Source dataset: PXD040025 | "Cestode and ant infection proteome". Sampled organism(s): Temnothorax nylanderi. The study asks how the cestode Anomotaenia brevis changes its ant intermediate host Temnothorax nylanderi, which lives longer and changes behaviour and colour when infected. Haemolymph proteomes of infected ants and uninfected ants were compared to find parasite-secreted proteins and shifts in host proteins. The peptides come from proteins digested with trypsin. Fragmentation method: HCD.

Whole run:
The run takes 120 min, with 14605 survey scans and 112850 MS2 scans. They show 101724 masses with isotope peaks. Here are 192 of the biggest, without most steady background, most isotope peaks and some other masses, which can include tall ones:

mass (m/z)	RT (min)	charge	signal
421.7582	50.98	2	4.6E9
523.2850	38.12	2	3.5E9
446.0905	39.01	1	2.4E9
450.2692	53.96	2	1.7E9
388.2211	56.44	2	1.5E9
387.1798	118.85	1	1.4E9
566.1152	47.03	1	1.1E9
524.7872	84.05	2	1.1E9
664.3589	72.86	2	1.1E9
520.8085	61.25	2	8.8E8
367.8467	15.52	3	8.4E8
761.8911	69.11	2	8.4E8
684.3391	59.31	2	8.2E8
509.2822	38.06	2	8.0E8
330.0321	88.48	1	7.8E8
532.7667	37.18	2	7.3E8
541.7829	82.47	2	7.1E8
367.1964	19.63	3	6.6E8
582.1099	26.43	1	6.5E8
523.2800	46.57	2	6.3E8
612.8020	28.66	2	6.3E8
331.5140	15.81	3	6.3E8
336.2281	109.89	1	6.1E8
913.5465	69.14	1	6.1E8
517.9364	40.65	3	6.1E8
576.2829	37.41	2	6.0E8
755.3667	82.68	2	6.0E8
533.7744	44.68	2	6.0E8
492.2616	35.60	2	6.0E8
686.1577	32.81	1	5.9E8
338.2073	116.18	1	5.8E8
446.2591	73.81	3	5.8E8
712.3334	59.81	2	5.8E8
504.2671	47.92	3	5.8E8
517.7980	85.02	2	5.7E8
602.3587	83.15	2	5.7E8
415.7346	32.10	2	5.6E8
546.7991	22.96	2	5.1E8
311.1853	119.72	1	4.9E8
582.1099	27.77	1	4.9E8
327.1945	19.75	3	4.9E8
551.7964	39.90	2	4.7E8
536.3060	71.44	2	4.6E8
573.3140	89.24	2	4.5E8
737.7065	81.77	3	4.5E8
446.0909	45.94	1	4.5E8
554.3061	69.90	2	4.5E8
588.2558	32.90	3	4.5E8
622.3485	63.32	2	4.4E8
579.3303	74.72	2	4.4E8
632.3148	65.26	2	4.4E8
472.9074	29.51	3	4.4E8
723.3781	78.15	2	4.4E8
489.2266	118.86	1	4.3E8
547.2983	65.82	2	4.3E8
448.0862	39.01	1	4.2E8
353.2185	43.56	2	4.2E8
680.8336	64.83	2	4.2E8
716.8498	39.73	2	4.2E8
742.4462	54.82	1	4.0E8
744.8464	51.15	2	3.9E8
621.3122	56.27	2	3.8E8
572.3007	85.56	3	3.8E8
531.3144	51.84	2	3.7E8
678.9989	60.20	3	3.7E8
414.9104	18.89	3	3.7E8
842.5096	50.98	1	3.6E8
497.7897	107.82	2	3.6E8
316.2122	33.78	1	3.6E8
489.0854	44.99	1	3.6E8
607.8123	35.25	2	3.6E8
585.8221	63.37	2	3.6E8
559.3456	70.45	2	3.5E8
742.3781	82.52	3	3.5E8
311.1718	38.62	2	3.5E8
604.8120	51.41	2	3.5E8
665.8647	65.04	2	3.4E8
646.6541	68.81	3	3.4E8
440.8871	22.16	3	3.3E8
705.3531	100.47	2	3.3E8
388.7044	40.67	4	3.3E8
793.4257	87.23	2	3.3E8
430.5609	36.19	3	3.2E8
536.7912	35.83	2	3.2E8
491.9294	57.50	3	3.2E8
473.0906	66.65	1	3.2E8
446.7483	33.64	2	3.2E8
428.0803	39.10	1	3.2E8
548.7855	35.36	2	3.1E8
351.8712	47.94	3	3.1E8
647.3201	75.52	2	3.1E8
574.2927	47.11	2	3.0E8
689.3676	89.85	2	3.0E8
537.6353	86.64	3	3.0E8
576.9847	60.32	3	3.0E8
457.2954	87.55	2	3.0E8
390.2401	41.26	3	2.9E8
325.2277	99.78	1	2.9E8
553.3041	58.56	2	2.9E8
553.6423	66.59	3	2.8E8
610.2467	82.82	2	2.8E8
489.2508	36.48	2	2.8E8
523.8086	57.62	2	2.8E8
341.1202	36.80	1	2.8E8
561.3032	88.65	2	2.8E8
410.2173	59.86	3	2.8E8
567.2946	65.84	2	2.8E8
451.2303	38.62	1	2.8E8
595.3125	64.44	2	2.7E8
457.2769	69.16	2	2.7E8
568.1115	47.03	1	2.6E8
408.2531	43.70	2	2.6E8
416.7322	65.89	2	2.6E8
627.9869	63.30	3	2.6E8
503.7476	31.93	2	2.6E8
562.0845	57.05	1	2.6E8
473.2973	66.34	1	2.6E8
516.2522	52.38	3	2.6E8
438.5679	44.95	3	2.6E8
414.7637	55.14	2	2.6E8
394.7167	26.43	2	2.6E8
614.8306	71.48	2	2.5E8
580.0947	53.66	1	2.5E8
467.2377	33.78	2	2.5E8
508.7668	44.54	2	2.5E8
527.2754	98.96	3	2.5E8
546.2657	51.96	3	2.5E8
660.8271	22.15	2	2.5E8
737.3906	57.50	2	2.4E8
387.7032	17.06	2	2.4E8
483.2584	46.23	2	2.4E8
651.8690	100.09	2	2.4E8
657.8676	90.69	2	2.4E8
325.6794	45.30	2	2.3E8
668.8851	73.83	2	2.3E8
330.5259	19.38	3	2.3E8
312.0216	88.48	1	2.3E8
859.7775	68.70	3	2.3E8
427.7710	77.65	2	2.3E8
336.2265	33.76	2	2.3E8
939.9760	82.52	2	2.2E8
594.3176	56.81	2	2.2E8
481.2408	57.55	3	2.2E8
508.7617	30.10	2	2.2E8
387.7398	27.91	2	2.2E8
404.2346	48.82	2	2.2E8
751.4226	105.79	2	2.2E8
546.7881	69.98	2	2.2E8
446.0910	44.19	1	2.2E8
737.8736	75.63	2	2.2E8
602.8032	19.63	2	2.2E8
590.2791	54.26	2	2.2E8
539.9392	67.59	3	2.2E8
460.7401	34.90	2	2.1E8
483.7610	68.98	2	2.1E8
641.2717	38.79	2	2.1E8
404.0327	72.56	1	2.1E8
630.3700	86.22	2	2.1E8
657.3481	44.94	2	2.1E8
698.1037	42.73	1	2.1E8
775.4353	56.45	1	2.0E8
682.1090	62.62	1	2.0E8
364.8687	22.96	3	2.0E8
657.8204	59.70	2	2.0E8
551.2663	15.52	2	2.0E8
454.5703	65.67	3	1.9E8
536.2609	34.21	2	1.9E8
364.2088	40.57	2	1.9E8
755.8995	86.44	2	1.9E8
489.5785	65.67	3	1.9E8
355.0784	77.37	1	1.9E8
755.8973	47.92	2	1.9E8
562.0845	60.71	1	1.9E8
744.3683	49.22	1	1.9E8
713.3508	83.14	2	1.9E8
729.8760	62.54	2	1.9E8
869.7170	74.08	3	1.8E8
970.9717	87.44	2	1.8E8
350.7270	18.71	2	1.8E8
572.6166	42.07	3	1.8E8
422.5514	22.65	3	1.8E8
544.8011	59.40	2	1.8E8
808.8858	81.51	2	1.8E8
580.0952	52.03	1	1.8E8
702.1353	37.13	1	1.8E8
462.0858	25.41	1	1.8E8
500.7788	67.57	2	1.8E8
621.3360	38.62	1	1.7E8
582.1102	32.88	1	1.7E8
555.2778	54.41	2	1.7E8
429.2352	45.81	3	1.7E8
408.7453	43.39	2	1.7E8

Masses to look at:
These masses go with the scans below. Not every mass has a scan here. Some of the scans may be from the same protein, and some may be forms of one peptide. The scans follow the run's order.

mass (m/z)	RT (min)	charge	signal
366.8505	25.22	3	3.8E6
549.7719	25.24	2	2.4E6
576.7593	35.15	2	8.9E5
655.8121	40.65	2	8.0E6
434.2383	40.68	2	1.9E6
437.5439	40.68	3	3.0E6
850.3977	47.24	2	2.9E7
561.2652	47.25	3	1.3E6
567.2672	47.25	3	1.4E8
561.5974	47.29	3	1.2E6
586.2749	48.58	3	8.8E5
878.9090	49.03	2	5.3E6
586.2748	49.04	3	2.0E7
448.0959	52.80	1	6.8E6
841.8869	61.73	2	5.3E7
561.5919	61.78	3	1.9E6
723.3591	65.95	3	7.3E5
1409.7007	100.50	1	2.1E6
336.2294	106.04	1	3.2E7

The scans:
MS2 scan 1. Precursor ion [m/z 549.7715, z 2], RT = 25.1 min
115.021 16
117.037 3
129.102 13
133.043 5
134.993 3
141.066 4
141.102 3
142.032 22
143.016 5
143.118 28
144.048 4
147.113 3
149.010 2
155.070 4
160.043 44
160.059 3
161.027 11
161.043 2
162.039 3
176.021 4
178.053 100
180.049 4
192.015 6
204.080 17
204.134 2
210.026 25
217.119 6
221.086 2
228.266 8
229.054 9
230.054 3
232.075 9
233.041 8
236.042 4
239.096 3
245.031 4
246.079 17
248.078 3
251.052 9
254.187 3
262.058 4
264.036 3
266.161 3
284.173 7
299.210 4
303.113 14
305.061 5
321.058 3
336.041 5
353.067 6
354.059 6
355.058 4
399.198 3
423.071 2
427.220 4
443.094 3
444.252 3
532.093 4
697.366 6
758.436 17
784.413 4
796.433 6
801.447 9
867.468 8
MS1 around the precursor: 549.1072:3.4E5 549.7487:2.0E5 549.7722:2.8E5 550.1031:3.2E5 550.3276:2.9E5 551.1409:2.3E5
Proposed peptides:
* C(+57.02)AAVNAIDHK | very likely
From: Apolipophorins (DBV15_00558, A0A4S2KSG0, Temnothorax longispinosus)
Interpreted peaks:
| m/z | ion |
|---|---|
| 129.102 | y1-H2O |
| 133.043 | a1 |
| 147.113 | y1 |
| 204.080 | a2 |
| 232.075 | b2 |
| 266.161 | y2-H2O |
| 284.173 | y2 |
| 303.113 | b3 |
| 399.198 | y3 |
| 697.366 | y6 |
| 796.433 | y7 |
| 867.468 | y8 |

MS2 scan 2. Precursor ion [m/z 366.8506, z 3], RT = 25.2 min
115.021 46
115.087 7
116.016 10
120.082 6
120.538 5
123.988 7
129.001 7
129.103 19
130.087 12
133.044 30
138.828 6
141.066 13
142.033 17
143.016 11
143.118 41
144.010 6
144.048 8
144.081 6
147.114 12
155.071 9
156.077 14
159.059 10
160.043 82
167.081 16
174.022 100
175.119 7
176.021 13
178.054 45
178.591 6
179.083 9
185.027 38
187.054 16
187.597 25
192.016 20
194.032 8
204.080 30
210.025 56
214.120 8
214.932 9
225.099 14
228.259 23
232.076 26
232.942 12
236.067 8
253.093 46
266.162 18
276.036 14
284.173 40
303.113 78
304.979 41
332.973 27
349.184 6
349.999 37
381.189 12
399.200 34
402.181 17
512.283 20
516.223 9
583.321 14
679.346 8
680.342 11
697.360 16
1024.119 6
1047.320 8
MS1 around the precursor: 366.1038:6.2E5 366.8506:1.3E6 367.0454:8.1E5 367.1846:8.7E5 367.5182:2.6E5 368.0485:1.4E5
The same neutral mass as scan 1, at another charge and at about the same time. Shared peaks include scan 1's b2, b3, y1, y2, y3 and y6.
Proposed peptides:
* C(+57.02)AAVNAIDHK | near certain
From: Apolipophorins (DBV15_00558, A0A4S2KSG0, Temnothorax longispinosus)
Interpreted peaks:
| m/z | ion |
|---|---|
| 129.103 | y1-H2O |
| 130.087 | y1-NH3 |
| 133.044 | a1 |
| 147.114 | y1 |
| 204.080 | a2 |
| 232.076 | b2 |
| 266.162 | y2-H2O |
| 284.173 | y2 |
| 303.113 | b3 |
| 349.184 | y6++ |
| 381.189 | y3-H2O |
| 399.200 | y3 |
| 402.181 | b4 |
| 512.283 | y4 |
| 516.223 | b5 |
| 583.321 | y5 |
| 679.346 | y6-H2O |
| 680.342 | y6-NH3 |
| 697.360 | y6 |

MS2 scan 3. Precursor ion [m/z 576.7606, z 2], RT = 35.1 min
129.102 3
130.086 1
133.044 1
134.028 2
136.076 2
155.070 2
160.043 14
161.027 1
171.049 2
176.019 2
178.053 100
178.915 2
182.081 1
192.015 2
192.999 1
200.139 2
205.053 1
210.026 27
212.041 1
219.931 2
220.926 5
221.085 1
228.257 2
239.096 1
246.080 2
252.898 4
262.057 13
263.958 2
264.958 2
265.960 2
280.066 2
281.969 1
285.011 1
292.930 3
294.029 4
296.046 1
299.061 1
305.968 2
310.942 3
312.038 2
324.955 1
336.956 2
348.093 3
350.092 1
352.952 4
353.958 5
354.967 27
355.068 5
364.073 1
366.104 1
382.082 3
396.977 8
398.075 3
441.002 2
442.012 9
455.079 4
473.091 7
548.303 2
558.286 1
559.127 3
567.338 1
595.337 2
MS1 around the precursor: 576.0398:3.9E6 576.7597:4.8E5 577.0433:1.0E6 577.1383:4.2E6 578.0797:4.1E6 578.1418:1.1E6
Proposed peptides:
* QRNPVC(+57.02)TDY | long shot
From: Apolipophorins (DBV15_00558, A0A4S2KSG0, Temnothorax longispinosus), if the peptide is right
Interpreted peaks:
| m/z | ion |
|---|---|
| 133.044 | imm. C(cam) |
| 136.076 | imm. Y |
| 182.081 | y1 |
| 567.338 | a5 |
| 595.337 | b5 |

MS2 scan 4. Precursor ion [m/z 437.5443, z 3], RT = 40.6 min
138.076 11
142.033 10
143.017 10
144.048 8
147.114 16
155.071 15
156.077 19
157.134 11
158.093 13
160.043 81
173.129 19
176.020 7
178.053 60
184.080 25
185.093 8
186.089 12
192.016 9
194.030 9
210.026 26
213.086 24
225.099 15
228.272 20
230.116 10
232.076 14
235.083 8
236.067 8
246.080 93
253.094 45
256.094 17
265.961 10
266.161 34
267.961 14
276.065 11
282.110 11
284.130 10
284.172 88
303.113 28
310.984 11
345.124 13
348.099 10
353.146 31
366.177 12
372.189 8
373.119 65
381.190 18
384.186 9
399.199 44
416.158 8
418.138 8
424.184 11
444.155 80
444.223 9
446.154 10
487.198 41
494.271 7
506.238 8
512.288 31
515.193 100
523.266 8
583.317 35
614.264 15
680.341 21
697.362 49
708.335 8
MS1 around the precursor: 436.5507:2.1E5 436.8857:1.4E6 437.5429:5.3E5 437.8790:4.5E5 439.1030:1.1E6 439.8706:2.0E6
Against scan 2, this peptide measures about 212.08 Da heavier. Recurring here: that scan's y1, y2, y3, y4, y5 and y6. Shifted by that mass: that scan's b2 to 444.155 (b4 here), b3 to 515.193 (b5 here), b4 to 614.264 (b6 here).
Proposed peptides:
* PDC(+57.02)AAVNAIDHK | near certain
From: Apolipophorins (DBV15_00558, A0A4S2KSG0, Temnothorax longispinosus)
Interpreted peaks:
| m/z | ion |
|---|---|
| 147.114 | y1 |
| 158.093 | int NA-CO |
| 185.093 | a2 |
| 186.089 | int NA |
| 213.086 | b2 |
| 225.099 | int DH-CO |
| 232.076 | int C(+57.02)A |
| 253.094 | int DH |
| 266.161 | y2-H2O |
| 276.065 | int DC(+57.02) |
| 284.172 | y2 |
| 303.113 | int C(+57.02)AA |
| 345.124 | a3 |
| 366.177 | int IDH |
| 373.119 | b3 |
| 381.190 | y3-H2O |
| 399.199 | y3 |
| 416.158 | a4 |
| 418.138 | int DC(+57.02)AA |
| 444.155 | b4 |
| 487.198 | a5 |
| 494.271 | y4-H2O |
| 512.288 | y4 |
| 515.193 | b5 |
| 583.317 | y5 |
| 614.264 | b6 |
| 680.341 | y6-NH3 |
| 697.362 | y6 |

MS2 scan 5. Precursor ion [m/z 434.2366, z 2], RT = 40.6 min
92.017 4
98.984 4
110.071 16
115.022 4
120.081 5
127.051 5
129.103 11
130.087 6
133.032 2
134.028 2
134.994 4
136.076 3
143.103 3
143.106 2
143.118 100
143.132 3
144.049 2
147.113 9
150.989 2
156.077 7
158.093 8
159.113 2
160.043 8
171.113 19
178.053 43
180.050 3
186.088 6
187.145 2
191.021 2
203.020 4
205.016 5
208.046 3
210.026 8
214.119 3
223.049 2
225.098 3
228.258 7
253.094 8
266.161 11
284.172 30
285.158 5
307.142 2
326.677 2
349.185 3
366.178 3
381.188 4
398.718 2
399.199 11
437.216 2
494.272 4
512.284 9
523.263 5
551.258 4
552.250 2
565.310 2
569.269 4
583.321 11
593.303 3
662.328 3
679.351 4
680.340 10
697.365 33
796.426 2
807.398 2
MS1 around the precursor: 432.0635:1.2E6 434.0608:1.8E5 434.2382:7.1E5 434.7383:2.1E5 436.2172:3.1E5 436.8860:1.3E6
Against scan 1, this peptide measures about 231.07 Da lighter. Shared peaks include that scan's y1, y2, y3, y6 and y7.
Proposed peptides:
* AVNAIDHK | near certain
From: Apolipophorins (DBV15_00558, A0A4S2KSG0, Temnothorax longispinosus)
Interpreted peaks:
| m/z | ion |
|---|---|
| 110.071 | imm. H |
| 129.103 | y1-H2O |
| 130.087 | y1-NH3 |
| 143.118 | a2 |
| 147.113 | y1 |
| 158.093 | int NA-CO |
| 171.113 | b2 |
| 186.088 | int NA |
| 214.119 | int VN |
| 225.098 | int DH-CO |
| 253.094 | int DH |
| 266.161 | y2-H2O |
| 284.172 | y2 |
| 285.158 | b3 |
| 349.185 | y6++ |
| 366.178 | int IDH |
| 381.188 | y3-H2O |
| 398.718 | y7++ |
| 399.199 | y3 |
| 437.216 | int AIDH |
| 494.272 | y4-H2O |
| 512.284 | y4 |
| 565.310 | y5-H2O |
| 583.321 | y5 |
| 679.351 | y6-H2O |
| 680.340 | y6-NH3 |
| 697.365 | y6 |
| 796.426 | y7 |

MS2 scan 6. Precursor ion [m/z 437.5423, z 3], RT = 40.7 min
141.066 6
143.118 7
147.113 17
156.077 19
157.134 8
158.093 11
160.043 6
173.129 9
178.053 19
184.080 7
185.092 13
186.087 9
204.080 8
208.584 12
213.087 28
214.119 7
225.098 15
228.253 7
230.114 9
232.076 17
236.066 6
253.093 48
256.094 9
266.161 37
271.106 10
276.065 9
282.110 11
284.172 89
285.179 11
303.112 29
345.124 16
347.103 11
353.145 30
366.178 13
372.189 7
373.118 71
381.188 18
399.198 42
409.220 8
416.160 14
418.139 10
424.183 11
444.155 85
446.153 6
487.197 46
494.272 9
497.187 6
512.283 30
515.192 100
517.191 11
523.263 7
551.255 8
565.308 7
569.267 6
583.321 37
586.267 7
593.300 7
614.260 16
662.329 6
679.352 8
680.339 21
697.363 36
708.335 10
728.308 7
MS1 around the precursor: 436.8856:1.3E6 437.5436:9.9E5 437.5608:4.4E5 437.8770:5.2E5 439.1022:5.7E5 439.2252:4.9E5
The same precursor as scan 4 and at about the same time. The peaks in common include scan 4's b5, b6, y1, y2, y3, y4, y5 and y6.
Proposed peptides:
* PDC(+57.02)AAVNAIDHK | near certain
From: Apolipophorins (DBV15_00558, A0A4S2KSG0, Temnothorax longispinosus)
Interpreted peaks:
| m/z | ion |
|---|---|
| 147.113 | y1 |
| 158.093 | int NA-CO |
| 185.092 | a2 |
| 186.087 | int NA |
| 204.080 | int C(+57.02)A-CO |
| 213.087 | b2 |
| 214.119 | int VN |
| 225.098 | int DH-CO |
| 232.076 | int C(+57.02)A |
| 253.093 | int DH |
| 266.161 | y2-H2O |
| 276.065 | int DC(+57.02) |
| 284.172 | y2 |
| 303.112 | int C(+57.02)AA |
| 345.124 | a3 |
| 347.103 | int DC(+57.02)A |
| 366.178 | int IDH |
| 373.118 | b3 |
| 381.188 | y3-H2O |
| 399.198 | y3 |
| 416.160 | a4 |
| 418.139 | int DC(+57.02)AA |
| 444.155 | b4 |
| 487.197 | a5 |
| 494.272 | y4-H2O |
| 512.283 | y4 |
| 515.192 | b5 |
| 565.308 | y5-H2O |
| 583.321 | y5 |
| 586.267 | a6 |
| 614.260 | b6 |
| 679.352 | y6-H2O |
| 680.339 | y6-NH3 |
| 697.363 | y6 |
| 728.308 | b7 |

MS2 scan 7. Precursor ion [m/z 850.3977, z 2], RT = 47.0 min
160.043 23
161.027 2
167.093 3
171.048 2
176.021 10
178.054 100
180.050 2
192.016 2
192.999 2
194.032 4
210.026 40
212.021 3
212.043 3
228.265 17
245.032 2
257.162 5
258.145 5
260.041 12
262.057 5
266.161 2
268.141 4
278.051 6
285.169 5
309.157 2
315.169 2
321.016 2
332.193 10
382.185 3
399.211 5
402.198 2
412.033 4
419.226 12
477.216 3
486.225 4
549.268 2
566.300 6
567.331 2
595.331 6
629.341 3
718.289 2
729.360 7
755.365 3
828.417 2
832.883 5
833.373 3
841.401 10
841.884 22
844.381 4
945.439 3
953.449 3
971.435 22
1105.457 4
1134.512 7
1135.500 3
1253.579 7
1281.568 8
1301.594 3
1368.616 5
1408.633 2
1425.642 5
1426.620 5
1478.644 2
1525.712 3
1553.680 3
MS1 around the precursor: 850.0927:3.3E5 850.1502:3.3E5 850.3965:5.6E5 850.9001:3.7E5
Proposed peptides:
* QRNPVC(+57.02)TDYFSGQK | near certain
From: Apolipophorins (DBV15_00558, A0A4S2KSG0, Temnothorax longispinosus)
Interpreted peaks:
| m/z | ion |
|---|---|
| 257.162 | y2-H2O |
| 258.145 | y2-NH3 |
| 268.141 | b2-NH3 |
| 285.169 | b2 |
| 315.169 | y3-NH3 |
| 332.193 | y3 |
| 382.185 | b3-NH3 |
| 399.211 | b3 |
| 402.198 | y4-NH3 |
| 419.226 | y4 |
| 477.216 | b8-H2O++ |
| 486.225 | b8++ |
| 549.268 | y5-NH3 |
| 566.300 | y5 |
| 595.331 | b5 |
| 729.360 | y6 |
| 755.365 | b6 |
| 841.401 | precursor-H2O++ |
| 841.884 | precursor-NH3++ |
| 844.381 | y7 |
| 945.439 | y8 |
| 971.435 | b8 |
| 1105.457 | y9 |
| 1134.512 | b9 |
| 1253.579 | a10 |
| 1281.568 | b10 |
| 1301.594 | y11 |
| 1368.616 | b11 |
| 1425.642 | b12 |
| 1553.680 | b13 |

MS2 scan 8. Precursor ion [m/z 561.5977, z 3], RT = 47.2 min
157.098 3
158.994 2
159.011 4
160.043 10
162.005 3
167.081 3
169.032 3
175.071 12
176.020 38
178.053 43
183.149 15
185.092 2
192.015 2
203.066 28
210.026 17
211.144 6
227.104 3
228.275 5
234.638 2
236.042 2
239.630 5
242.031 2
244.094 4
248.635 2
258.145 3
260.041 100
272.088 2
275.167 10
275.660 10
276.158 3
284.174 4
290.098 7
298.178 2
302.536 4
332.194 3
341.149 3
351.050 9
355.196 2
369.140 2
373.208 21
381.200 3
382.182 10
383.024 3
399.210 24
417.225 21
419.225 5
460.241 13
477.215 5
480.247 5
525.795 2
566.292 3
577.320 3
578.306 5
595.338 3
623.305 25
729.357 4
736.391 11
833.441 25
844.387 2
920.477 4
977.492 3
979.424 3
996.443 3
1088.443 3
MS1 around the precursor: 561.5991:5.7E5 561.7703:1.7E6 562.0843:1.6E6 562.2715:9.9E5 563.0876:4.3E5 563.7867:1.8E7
Against scan 7, the neutral mass is about 17.01 Da lighter. Recurring here: that scan's y3, y4, y5, y6 and y7.
Proposed peptides:
* (-17.03)-QRNPVC(+57.02)TDYFSGQK | very likely
From: Apolipophorins (DBV15_00558, A0A4S2KSG0, Temnothorax longispinosus)
Interpreted peaks:
| m/z | ion |
|---|---|
| 258.145 | y2-NH3 |
| 275.167 | y2 |
| 332.194 | y3 |
| 382.182 | b3 |
| 419.225 | y4 |
| 566.292 | y5 |
| 578.306 | b5 |
| 729.357 | y6 |
| 844.387 | y7 |
| 1088.443 | y9-NH3 |

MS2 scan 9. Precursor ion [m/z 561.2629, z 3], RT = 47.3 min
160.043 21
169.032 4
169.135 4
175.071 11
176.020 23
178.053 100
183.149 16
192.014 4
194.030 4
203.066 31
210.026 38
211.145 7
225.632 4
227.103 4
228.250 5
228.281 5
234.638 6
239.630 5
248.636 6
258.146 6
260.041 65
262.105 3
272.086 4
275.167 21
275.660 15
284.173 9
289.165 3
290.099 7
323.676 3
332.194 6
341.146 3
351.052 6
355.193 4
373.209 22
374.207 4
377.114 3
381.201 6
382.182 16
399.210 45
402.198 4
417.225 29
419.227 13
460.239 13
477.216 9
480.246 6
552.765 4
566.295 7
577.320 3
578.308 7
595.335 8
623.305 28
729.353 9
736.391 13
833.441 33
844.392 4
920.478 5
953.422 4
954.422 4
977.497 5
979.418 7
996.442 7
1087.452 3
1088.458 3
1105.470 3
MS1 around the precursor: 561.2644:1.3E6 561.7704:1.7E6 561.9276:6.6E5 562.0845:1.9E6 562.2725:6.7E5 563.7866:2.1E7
Against scan 7, the neutral mass is about 18.01 Da lighter. Shared peaks include scan 7's b3, b5, y3, y4, y5, y6 and y7. Shifted by that mass, divided by the ion's charge: that scan's b8 to 953.422, b8++ to 477.216, y9 to 1087.452.
Proposed peptides:
* QRNPVC(+57.02)T(-18.01)DYFSGQK | likely
* QRNPVC(+57.02)TD(-18.01)YFSGQK | long shot
Localization is not certain.
From: Apolipophorins (DBV15_00558, A0A4S2KSG0, Temnothorax longispinosus)
Interpreted peaks (best match):
| m/z | ion |
|---|---|
| 239.630 | b4-H2O++ |
| 248.636 | b4++ |
| 258.146 | y2-NH3 |
| 275.167 | y2 |
| 289.165 | b5-H2O++ |
| 332.194 | y3 |
| 381.201 | b3-H2O |
| 382.182 | b3-NH3 |
| 399.210 | b3 |
| 402.198 | y4-NH3 |
| 419.227 | y4 |
| 477.216 | b8++ |
| 566.295 | y5 |
| 577.320 | b5-H2O |
| 578.308 | b5-NH3 |
| 595.335 | b5 |
| 729.353 | y6 |
| 844.392 | y7 |
| 953.422 | b8 |
| 954.422 | b8 isotope |
| 1087.452 | y9 |
| 1088.458 | y9 isotope |

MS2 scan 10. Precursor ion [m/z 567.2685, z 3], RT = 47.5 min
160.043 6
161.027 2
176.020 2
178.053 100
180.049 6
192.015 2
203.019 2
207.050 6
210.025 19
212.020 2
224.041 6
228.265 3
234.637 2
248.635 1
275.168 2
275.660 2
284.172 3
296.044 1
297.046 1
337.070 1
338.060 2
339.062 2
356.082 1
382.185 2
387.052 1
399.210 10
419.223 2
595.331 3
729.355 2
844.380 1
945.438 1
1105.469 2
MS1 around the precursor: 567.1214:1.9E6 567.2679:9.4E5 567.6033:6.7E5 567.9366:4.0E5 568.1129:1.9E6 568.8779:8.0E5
Same neutral mass as scan 7, in a different charge state. Shared peaks include that scan's b3, b5, y4, y6, y7, y8 and y9.
Proposed peptides:
* QRNPVC(+57.02)TDYFSGQK | very likely
From: Apolipophorins (DBV15_00558, A0A4S2KSG0, Temnothorax longispinosus)
Interpreted peaks:
| m/z | ion |
|---|---|
| 248.635 | b4++ |
| 275.168 | y2 |
| 382.185 | b3-NH3 |
| 399.210 | b3 |
| 419.223 | y4 |
| 595.331 | b5 |
| 729.355 | y6 |
| 844.380 | y7 |
| 945.438 | y8 |
| 1105.469 | y9 |

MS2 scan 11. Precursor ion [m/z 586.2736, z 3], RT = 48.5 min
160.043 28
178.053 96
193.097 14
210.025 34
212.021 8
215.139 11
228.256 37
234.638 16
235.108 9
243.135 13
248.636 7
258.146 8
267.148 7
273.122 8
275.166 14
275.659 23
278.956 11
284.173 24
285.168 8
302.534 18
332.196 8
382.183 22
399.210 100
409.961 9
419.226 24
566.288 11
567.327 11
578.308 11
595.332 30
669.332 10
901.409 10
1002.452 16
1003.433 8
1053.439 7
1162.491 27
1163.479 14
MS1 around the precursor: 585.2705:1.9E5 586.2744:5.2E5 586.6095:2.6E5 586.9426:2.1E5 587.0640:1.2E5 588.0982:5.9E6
Against scan 10, the neutral mass is about 57.02 Da heavier. Shared peaks include that scan's b3, b4++, b5, y2 and y4. Moved by the same mass: scan 10's y7 to 901.409, y8 to 1002.452, y9 to 1162.491.
Proposed peptides:
* QRNPVC(+57.02)TD(+57.02)YFSGQK | likely
From: Apolipophorins (DBV15_00558, A0A4S2KSG0, Temnothorax longispinosus), if the peptide is right
Interpreted peaks:
| m/z | ion |
|---|---|
| 235.108 | int FS |
| 248.636 | b4++ |
| 258.146 | y2-NH3 |
| 273.122 | int SGQ |
| 275.166 | y2 |
| 285.168 | b2 |
| 332.196 | y3 |
| 382.183 | b3-NH3 |
| 399.210 | b3 |
| 419.226 | y4 |
| 566.288 | y5 |
| 578.308 | b5-NH3 |
| 595.332 | b5 |
| 901.409 | y7 |
| 1002.452 | y8 |
| 1162.491 | y9 |

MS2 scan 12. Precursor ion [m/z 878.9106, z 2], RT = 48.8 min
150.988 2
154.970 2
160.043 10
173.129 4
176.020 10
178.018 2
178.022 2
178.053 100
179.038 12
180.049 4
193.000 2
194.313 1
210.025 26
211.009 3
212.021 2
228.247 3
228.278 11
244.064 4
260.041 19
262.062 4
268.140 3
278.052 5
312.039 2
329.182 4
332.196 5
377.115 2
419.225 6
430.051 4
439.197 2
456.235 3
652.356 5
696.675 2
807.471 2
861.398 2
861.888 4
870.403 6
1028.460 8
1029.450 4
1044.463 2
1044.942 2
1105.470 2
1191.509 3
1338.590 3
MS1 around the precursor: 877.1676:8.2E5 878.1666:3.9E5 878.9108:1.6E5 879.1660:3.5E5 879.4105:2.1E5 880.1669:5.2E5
Proposed peptides:
* (+57.02)-QRNPVC(+57.02)TDYFSGQK | long shot
From: Apolipophorins (DBV15_00558, A0A4S2KSG0, Temnothorax longispinosus), if the peptide is right
Interpreted peaks:
| m/z | ion |
|---|---|
| 332.196 | y3 |
| 419.225 | y4 |
| 439.197 | b3-NH3 |
| 456.235 | b3 |
| 652.356 | b5 |
| 870.403 | precursor-NH3++ |
| 1028.460 | b8 |
| 1105.470 | y9 |
| 1191.509 | b9 |
| 1338.590 | b10 |

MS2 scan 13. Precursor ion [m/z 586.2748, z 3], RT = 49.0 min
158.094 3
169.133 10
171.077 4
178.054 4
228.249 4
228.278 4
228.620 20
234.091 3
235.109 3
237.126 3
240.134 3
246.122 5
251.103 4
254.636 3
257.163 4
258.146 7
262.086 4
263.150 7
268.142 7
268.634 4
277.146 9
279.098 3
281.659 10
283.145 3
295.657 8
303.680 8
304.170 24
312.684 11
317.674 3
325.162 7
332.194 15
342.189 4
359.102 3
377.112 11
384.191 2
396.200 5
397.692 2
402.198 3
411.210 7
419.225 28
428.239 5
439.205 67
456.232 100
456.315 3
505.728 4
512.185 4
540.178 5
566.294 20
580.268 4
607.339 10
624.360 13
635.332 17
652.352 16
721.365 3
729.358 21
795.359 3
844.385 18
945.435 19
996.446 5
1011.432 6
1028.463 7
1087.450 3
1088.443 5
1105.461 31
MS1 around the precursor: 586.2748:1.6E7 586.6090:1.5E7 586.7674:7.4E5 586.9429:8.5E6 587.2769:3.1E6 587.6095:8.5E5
Compared with scan 10, this peptide measures about 57.02 Da heavier. Shared peaks include scan 10's y4, y6, y7, y8 and y9. Moved by the same mass, divided by the ion's charge: that scan's b3 to 456.232, b4++ to 277.146, b5 to 652.352, y2 to 332.194 (y3 here).
Proposed peptides:
* (+57.02)-QRNPVC(+57.02)TDYFSGQK | likely
From: Apolipophorins (DBV15_00558, A0A4S2KSG0, Temnothorax longispinosus), if the peptide is right
Interpreted peaks:
| m/z | ion |
|---|---|
| 158.094 | a1 |
| 228.620 | b3++ |
| 234.091 | int C(+57.02)T-CO |
| 235.109 | int FS |
| 251.103 | int DY-CO |
| 257.163 | y2-H2O |
| 258.146 | y2-NH3 |
| 262.086 | int C(+57.02)T |
| 268.142 | b4-H2O++ |
| 268.634 | b4-NH3++ |
| 277.146 | b4++ |
| 279.098 | int DY |
| 317.674 | b5-H2O++ |
| 325.162 | b2-NH3 |
| 332.194 | y3 |
| 342.189 | b2 |
| 359.102 | int C(+57.02)TD-H2O |
| 377.112 | int C(+57.02)TD |
| 397.692 | b6-H2O++ |
| 402.198 | y4-NH3 |
| 419.225 | y4 |
| 428.239 | a3 |
| 439.205 | b3-NH3 |
| 456.232 | b3 |
| 505.728 | b8-H2O++ |
| 540.178 | int C(+57.02)TDY |
| 566.294 | y5 |
| 580.268 | precursor-H2O+++ |
| 624.360 | a5 |
| 635.332 | b5-NH3 |
| 652.352 | b5 |
| 729.358 | y6 |
| 795.359 | b6-NH3 |
| 844.385 | y7 |
| 945.435 | y8 |
| 1011.432 | b8-NH3 |
| 1028.463 | b8 |
| 1087.450 | y9-H2O |
| 1088.443 | y9-NH3 |
| 1105.461 | y9 |

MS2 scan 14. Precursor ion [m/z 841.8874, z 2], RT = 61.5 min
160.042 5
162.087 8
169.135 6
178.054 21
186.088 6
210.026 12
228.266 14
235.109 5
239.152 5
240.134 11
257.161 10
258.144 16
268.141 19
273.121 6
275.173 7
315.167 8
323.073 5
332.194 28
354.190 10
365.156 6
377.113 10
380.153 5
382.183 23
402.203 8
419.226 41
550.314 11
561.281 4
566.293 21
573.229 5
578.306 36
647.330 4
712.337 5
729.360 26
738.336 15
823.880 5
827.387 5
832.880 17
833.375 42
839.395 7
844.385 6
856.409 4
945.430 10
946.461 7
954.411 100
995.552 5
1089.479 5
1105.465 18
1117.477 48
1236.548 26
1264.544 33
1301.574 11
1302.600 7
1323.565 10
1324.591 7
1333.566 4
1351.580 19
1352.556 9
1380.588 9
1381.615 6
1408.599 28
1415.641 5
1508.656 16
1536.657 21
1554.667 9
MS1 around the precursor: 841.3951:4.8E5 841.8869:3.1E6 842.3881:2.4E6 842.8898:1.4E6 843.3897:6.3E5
The same neutral mass as scan 8, at another charge, but 14 min later. The peaks in common include scan 8's b3, b5, y2, y3, y4, y5, y6 and y7.
Proposed peptides:
* (-17.03)-QRNPVC(+57.02)TDYFSGQK | near certain
From: Apolipophorins (DBV15_00558, A0A4S2KSG0, Temnothorax longispinosus)
Interpreted peaks:
| m/z | ion |
|---|---|
| 186.088 | int GQ |
| 235.109 | int FS |
| 257.161 | y2-H2O |
| 258.144 | y2-NH3 |
| 268.141 | b2 |
| 273.121 | int SGQ |
| 275.173 | y2 |
| 315.167 | y3-NH3 |
| 332.194 | y3 |
| 354.190 | a3 |
| 365.156 | b3-NH3 |
| 377.113 | int C(+57.02)TD |
| 382.183 | b3 |
| 402.203 | y4-NH3 |
| 419.226 | y4 |
| 550.314 | a5 |
| 561.281 | b5-NH3 |
| 566.293 | y5 |
| 578.306 | b5 |
| 712.337 | y6-NH3 |
| 729.360 | y6 |
| 738.336 | b6 |
| 832.880 | precursor-H2O++ |
| 833.375 | precursor-NH3++ |
| 844.385 | y7 |
| 945.430 | y8 |
| 954.411 | b8 |
| 1089.479 | a9 |
| 1105.465 | y9 |
| 1117.477 | b9 |
| 1236.548 | a10 |
| 1264.544 | b10 |
| 1301.574 | y11 |
| 1333.566 | b11-H2O |
| 1351.580 | b11 |
| 1408.599 | b12 |
| 1415.641 | y12 |
| 1508.656 | a13 |
| 1536.657 | b13 |

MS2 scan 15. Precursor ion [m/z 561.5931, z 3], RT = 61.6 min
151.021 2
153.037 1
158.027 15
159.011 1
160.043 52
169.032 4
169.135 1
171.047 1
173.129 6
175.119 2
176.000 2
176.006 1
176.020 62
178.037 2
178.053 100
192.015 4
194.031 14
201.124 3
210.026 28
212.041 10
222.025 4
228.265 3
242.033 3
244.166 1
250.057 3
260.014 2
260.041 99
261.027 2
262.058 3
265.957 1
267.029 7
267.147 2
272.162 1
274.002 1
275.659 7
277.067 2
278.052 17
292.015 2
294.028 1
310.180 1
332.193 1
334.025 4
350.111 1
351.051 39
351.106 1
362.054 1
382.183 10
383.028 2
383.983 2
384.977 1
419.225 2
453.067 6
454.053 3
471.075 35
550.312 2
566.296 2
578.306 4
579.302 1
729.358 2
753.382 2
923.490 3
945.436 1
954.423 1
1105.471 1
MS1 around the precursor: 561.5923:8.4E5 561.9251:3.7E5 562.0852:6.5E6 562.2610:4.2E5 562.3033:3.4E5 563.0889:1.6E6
The same neutral mass as scan 14, at another charge and at about the same time. Shared peaks include that scan's b5, b8, y3, y4, y5, y6, y8 and y9.
Proposed peptides:
* (-17.03)-QRNPVC(+57.02)TDYFSGQK | very likely
From: Apolipophorins (DBV15_00558, A0A4S2KSG0, Temnothorax longispinosus)
Interpreted peaks:
| m/z | ion |
|---|---|
| 332.193 | y3 |
| 382.183 | b3 |
| 419.225 | y4 |
| 550.312 | a5 |
| 566.296 | y5 |
| 578.306 | b5 |
| 729.358 | y6 |
| 945.436 | y8 |
| 954.423 | b8 |
| 1105.471 | y9 |

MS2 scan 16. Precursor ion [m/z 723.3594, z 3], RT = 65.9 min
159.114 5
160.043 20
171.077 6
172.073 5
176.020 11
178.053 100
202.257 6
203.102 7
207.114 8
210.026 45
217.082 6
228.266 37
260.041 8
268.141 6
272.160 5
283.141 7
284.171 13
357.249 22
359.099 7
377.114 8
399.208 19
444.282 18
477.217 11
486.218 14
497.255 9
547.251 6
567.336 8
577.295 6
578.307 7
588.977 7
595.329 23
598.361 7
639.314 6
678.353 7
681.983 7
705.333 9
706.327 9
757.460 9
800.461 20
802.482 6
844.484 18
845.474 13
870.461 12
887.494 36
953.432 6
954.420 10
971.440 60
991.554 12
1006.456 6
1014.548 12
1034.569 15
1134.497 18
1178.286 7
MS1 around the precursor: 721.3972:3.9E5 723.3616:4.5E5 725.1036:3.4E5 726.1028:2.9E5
Proposed peptides:
* QRNPVC(+57.02)TDYFSGQK(+43.01)SPLK | toss-up
From: Apolipophorins (DBV15_00558, A0A4S2KSG0, Temnothorax longispinosus), if the peptide is right
Interpreted peaks:
| m/z | ion |
|---|---|
| 268.141 | b2-NH3 |
| 357.249 | y3 |
| 359.099 | int C(+57.02)TD-H2O |
| 377.114 | int C(+57.02)TD |
| 399.208 | b3 |
| 444.282 | y4 |
| 477.217 | b8-H2O++ |
| 486.218 | b8++ |
| 567.336 | a5 |
| 578.307 | b5-NH3 |
| 595.329 | b5 |
| 598.361 | y5-NH3 |
| 800.461 | y7 |
| 870.461 | y8-NH3 |
| 887.494 | y8 |
| 953.432 | b8-H2O |
| 954.420 | b8-NH3 |
| 971.440 | b8 |
| 1034.569 | y9 |
| 1134.497 | b9 |

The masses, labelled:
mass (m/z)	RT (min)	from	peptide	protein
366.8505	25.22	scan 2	C(+57.02)AAVNAIDHK	Apolipophorins (A0A4S2KSG0)
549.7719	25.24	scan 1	C(+57.02)AAVNAIDHK	Apolipophorins (A0A4S2KSG0)
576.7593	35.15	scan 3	QRNPVC(+57.02)TDY (only a guess)	Apolipophorins (A0A4S2KSG0), if the peptide is right
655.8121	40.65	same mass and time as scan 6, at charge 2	PDC(+57.02)AAVNAIDHK	Apolipophorins (A0A4S2KSG0)
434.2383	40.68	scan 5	AVNAIDHK	Apolipophorins (A0A4S2KSG0)
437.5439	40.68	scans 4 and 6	PDC(+57.02)AAVNAIDHK	Apolipophorins (A0A4S2KSG0)
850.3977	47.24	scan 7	QRNPVC(+57.02)TDYFSGQK	Apolipophorins (A0A4S2KSG0)
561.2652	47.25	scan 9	QRNPVC(+57.02)T(-18.01)DYFSGQK (site uncertain)	Apolipophorins (A0A4S2KSG0)
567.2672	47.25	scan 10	QRNPVC(+57.02)TDYFSGQK	Apolipophorins (A0A4S2KSG0)
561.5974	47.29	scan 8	(-17.03)-QRNPVC(+57.02)TDYFSGQK	Apolipophorins (A0A4S2KSG0)
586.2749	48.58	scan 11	QRNPVC(+57.02)TD(+57.02)YFSGQK (uncertain)	Apolipophorins (A0A4S2KSG0), if the peptide is right
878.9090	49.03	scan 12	(+57.02)-QRNPVC(+57.02)TDYFSGQK (only a guess)	Apolipophorins (A0A4S2KSG0), if the peptide is right
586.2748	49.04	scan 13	(+57.02)-QRNPVC(+57.02)TDYFSGQK (uncertain)	Apolipophorins (A0A4S2KSG0), if the peptide is right
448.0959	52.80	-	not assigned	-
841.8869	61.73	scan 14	(-17.03)-QRNPVC(+57.02)TDYFSGQK	Apolipophorins (A0A4S2KSG0)
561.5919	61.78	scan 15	(-17.03)-QRNPVC(+57.02)TDYFSGQK	Apolipophorins (A0A4S2KSG0)
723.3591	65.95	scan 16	QRNPVC(+57.02)TDYFSGQK(+43.01)SPLK (only a guess)	Apolipophorins (A0A4S2KSG0), if the peptide is right
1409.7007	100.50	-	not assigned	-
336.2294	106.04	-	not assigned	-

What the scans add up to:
- Scans 1, 2, 4, 5, 6, 7, 8, 9, 10, 14 and 15: 4 peptides of Apolipophorins (DBV15_00558, A0A4S2KSG0, Temnothorax longispinosus). These scans cover residues 3024-3035 and 3038-3051 of its 3437 residues. Scans 3, 11, 12, 13 and 16 may belong here too.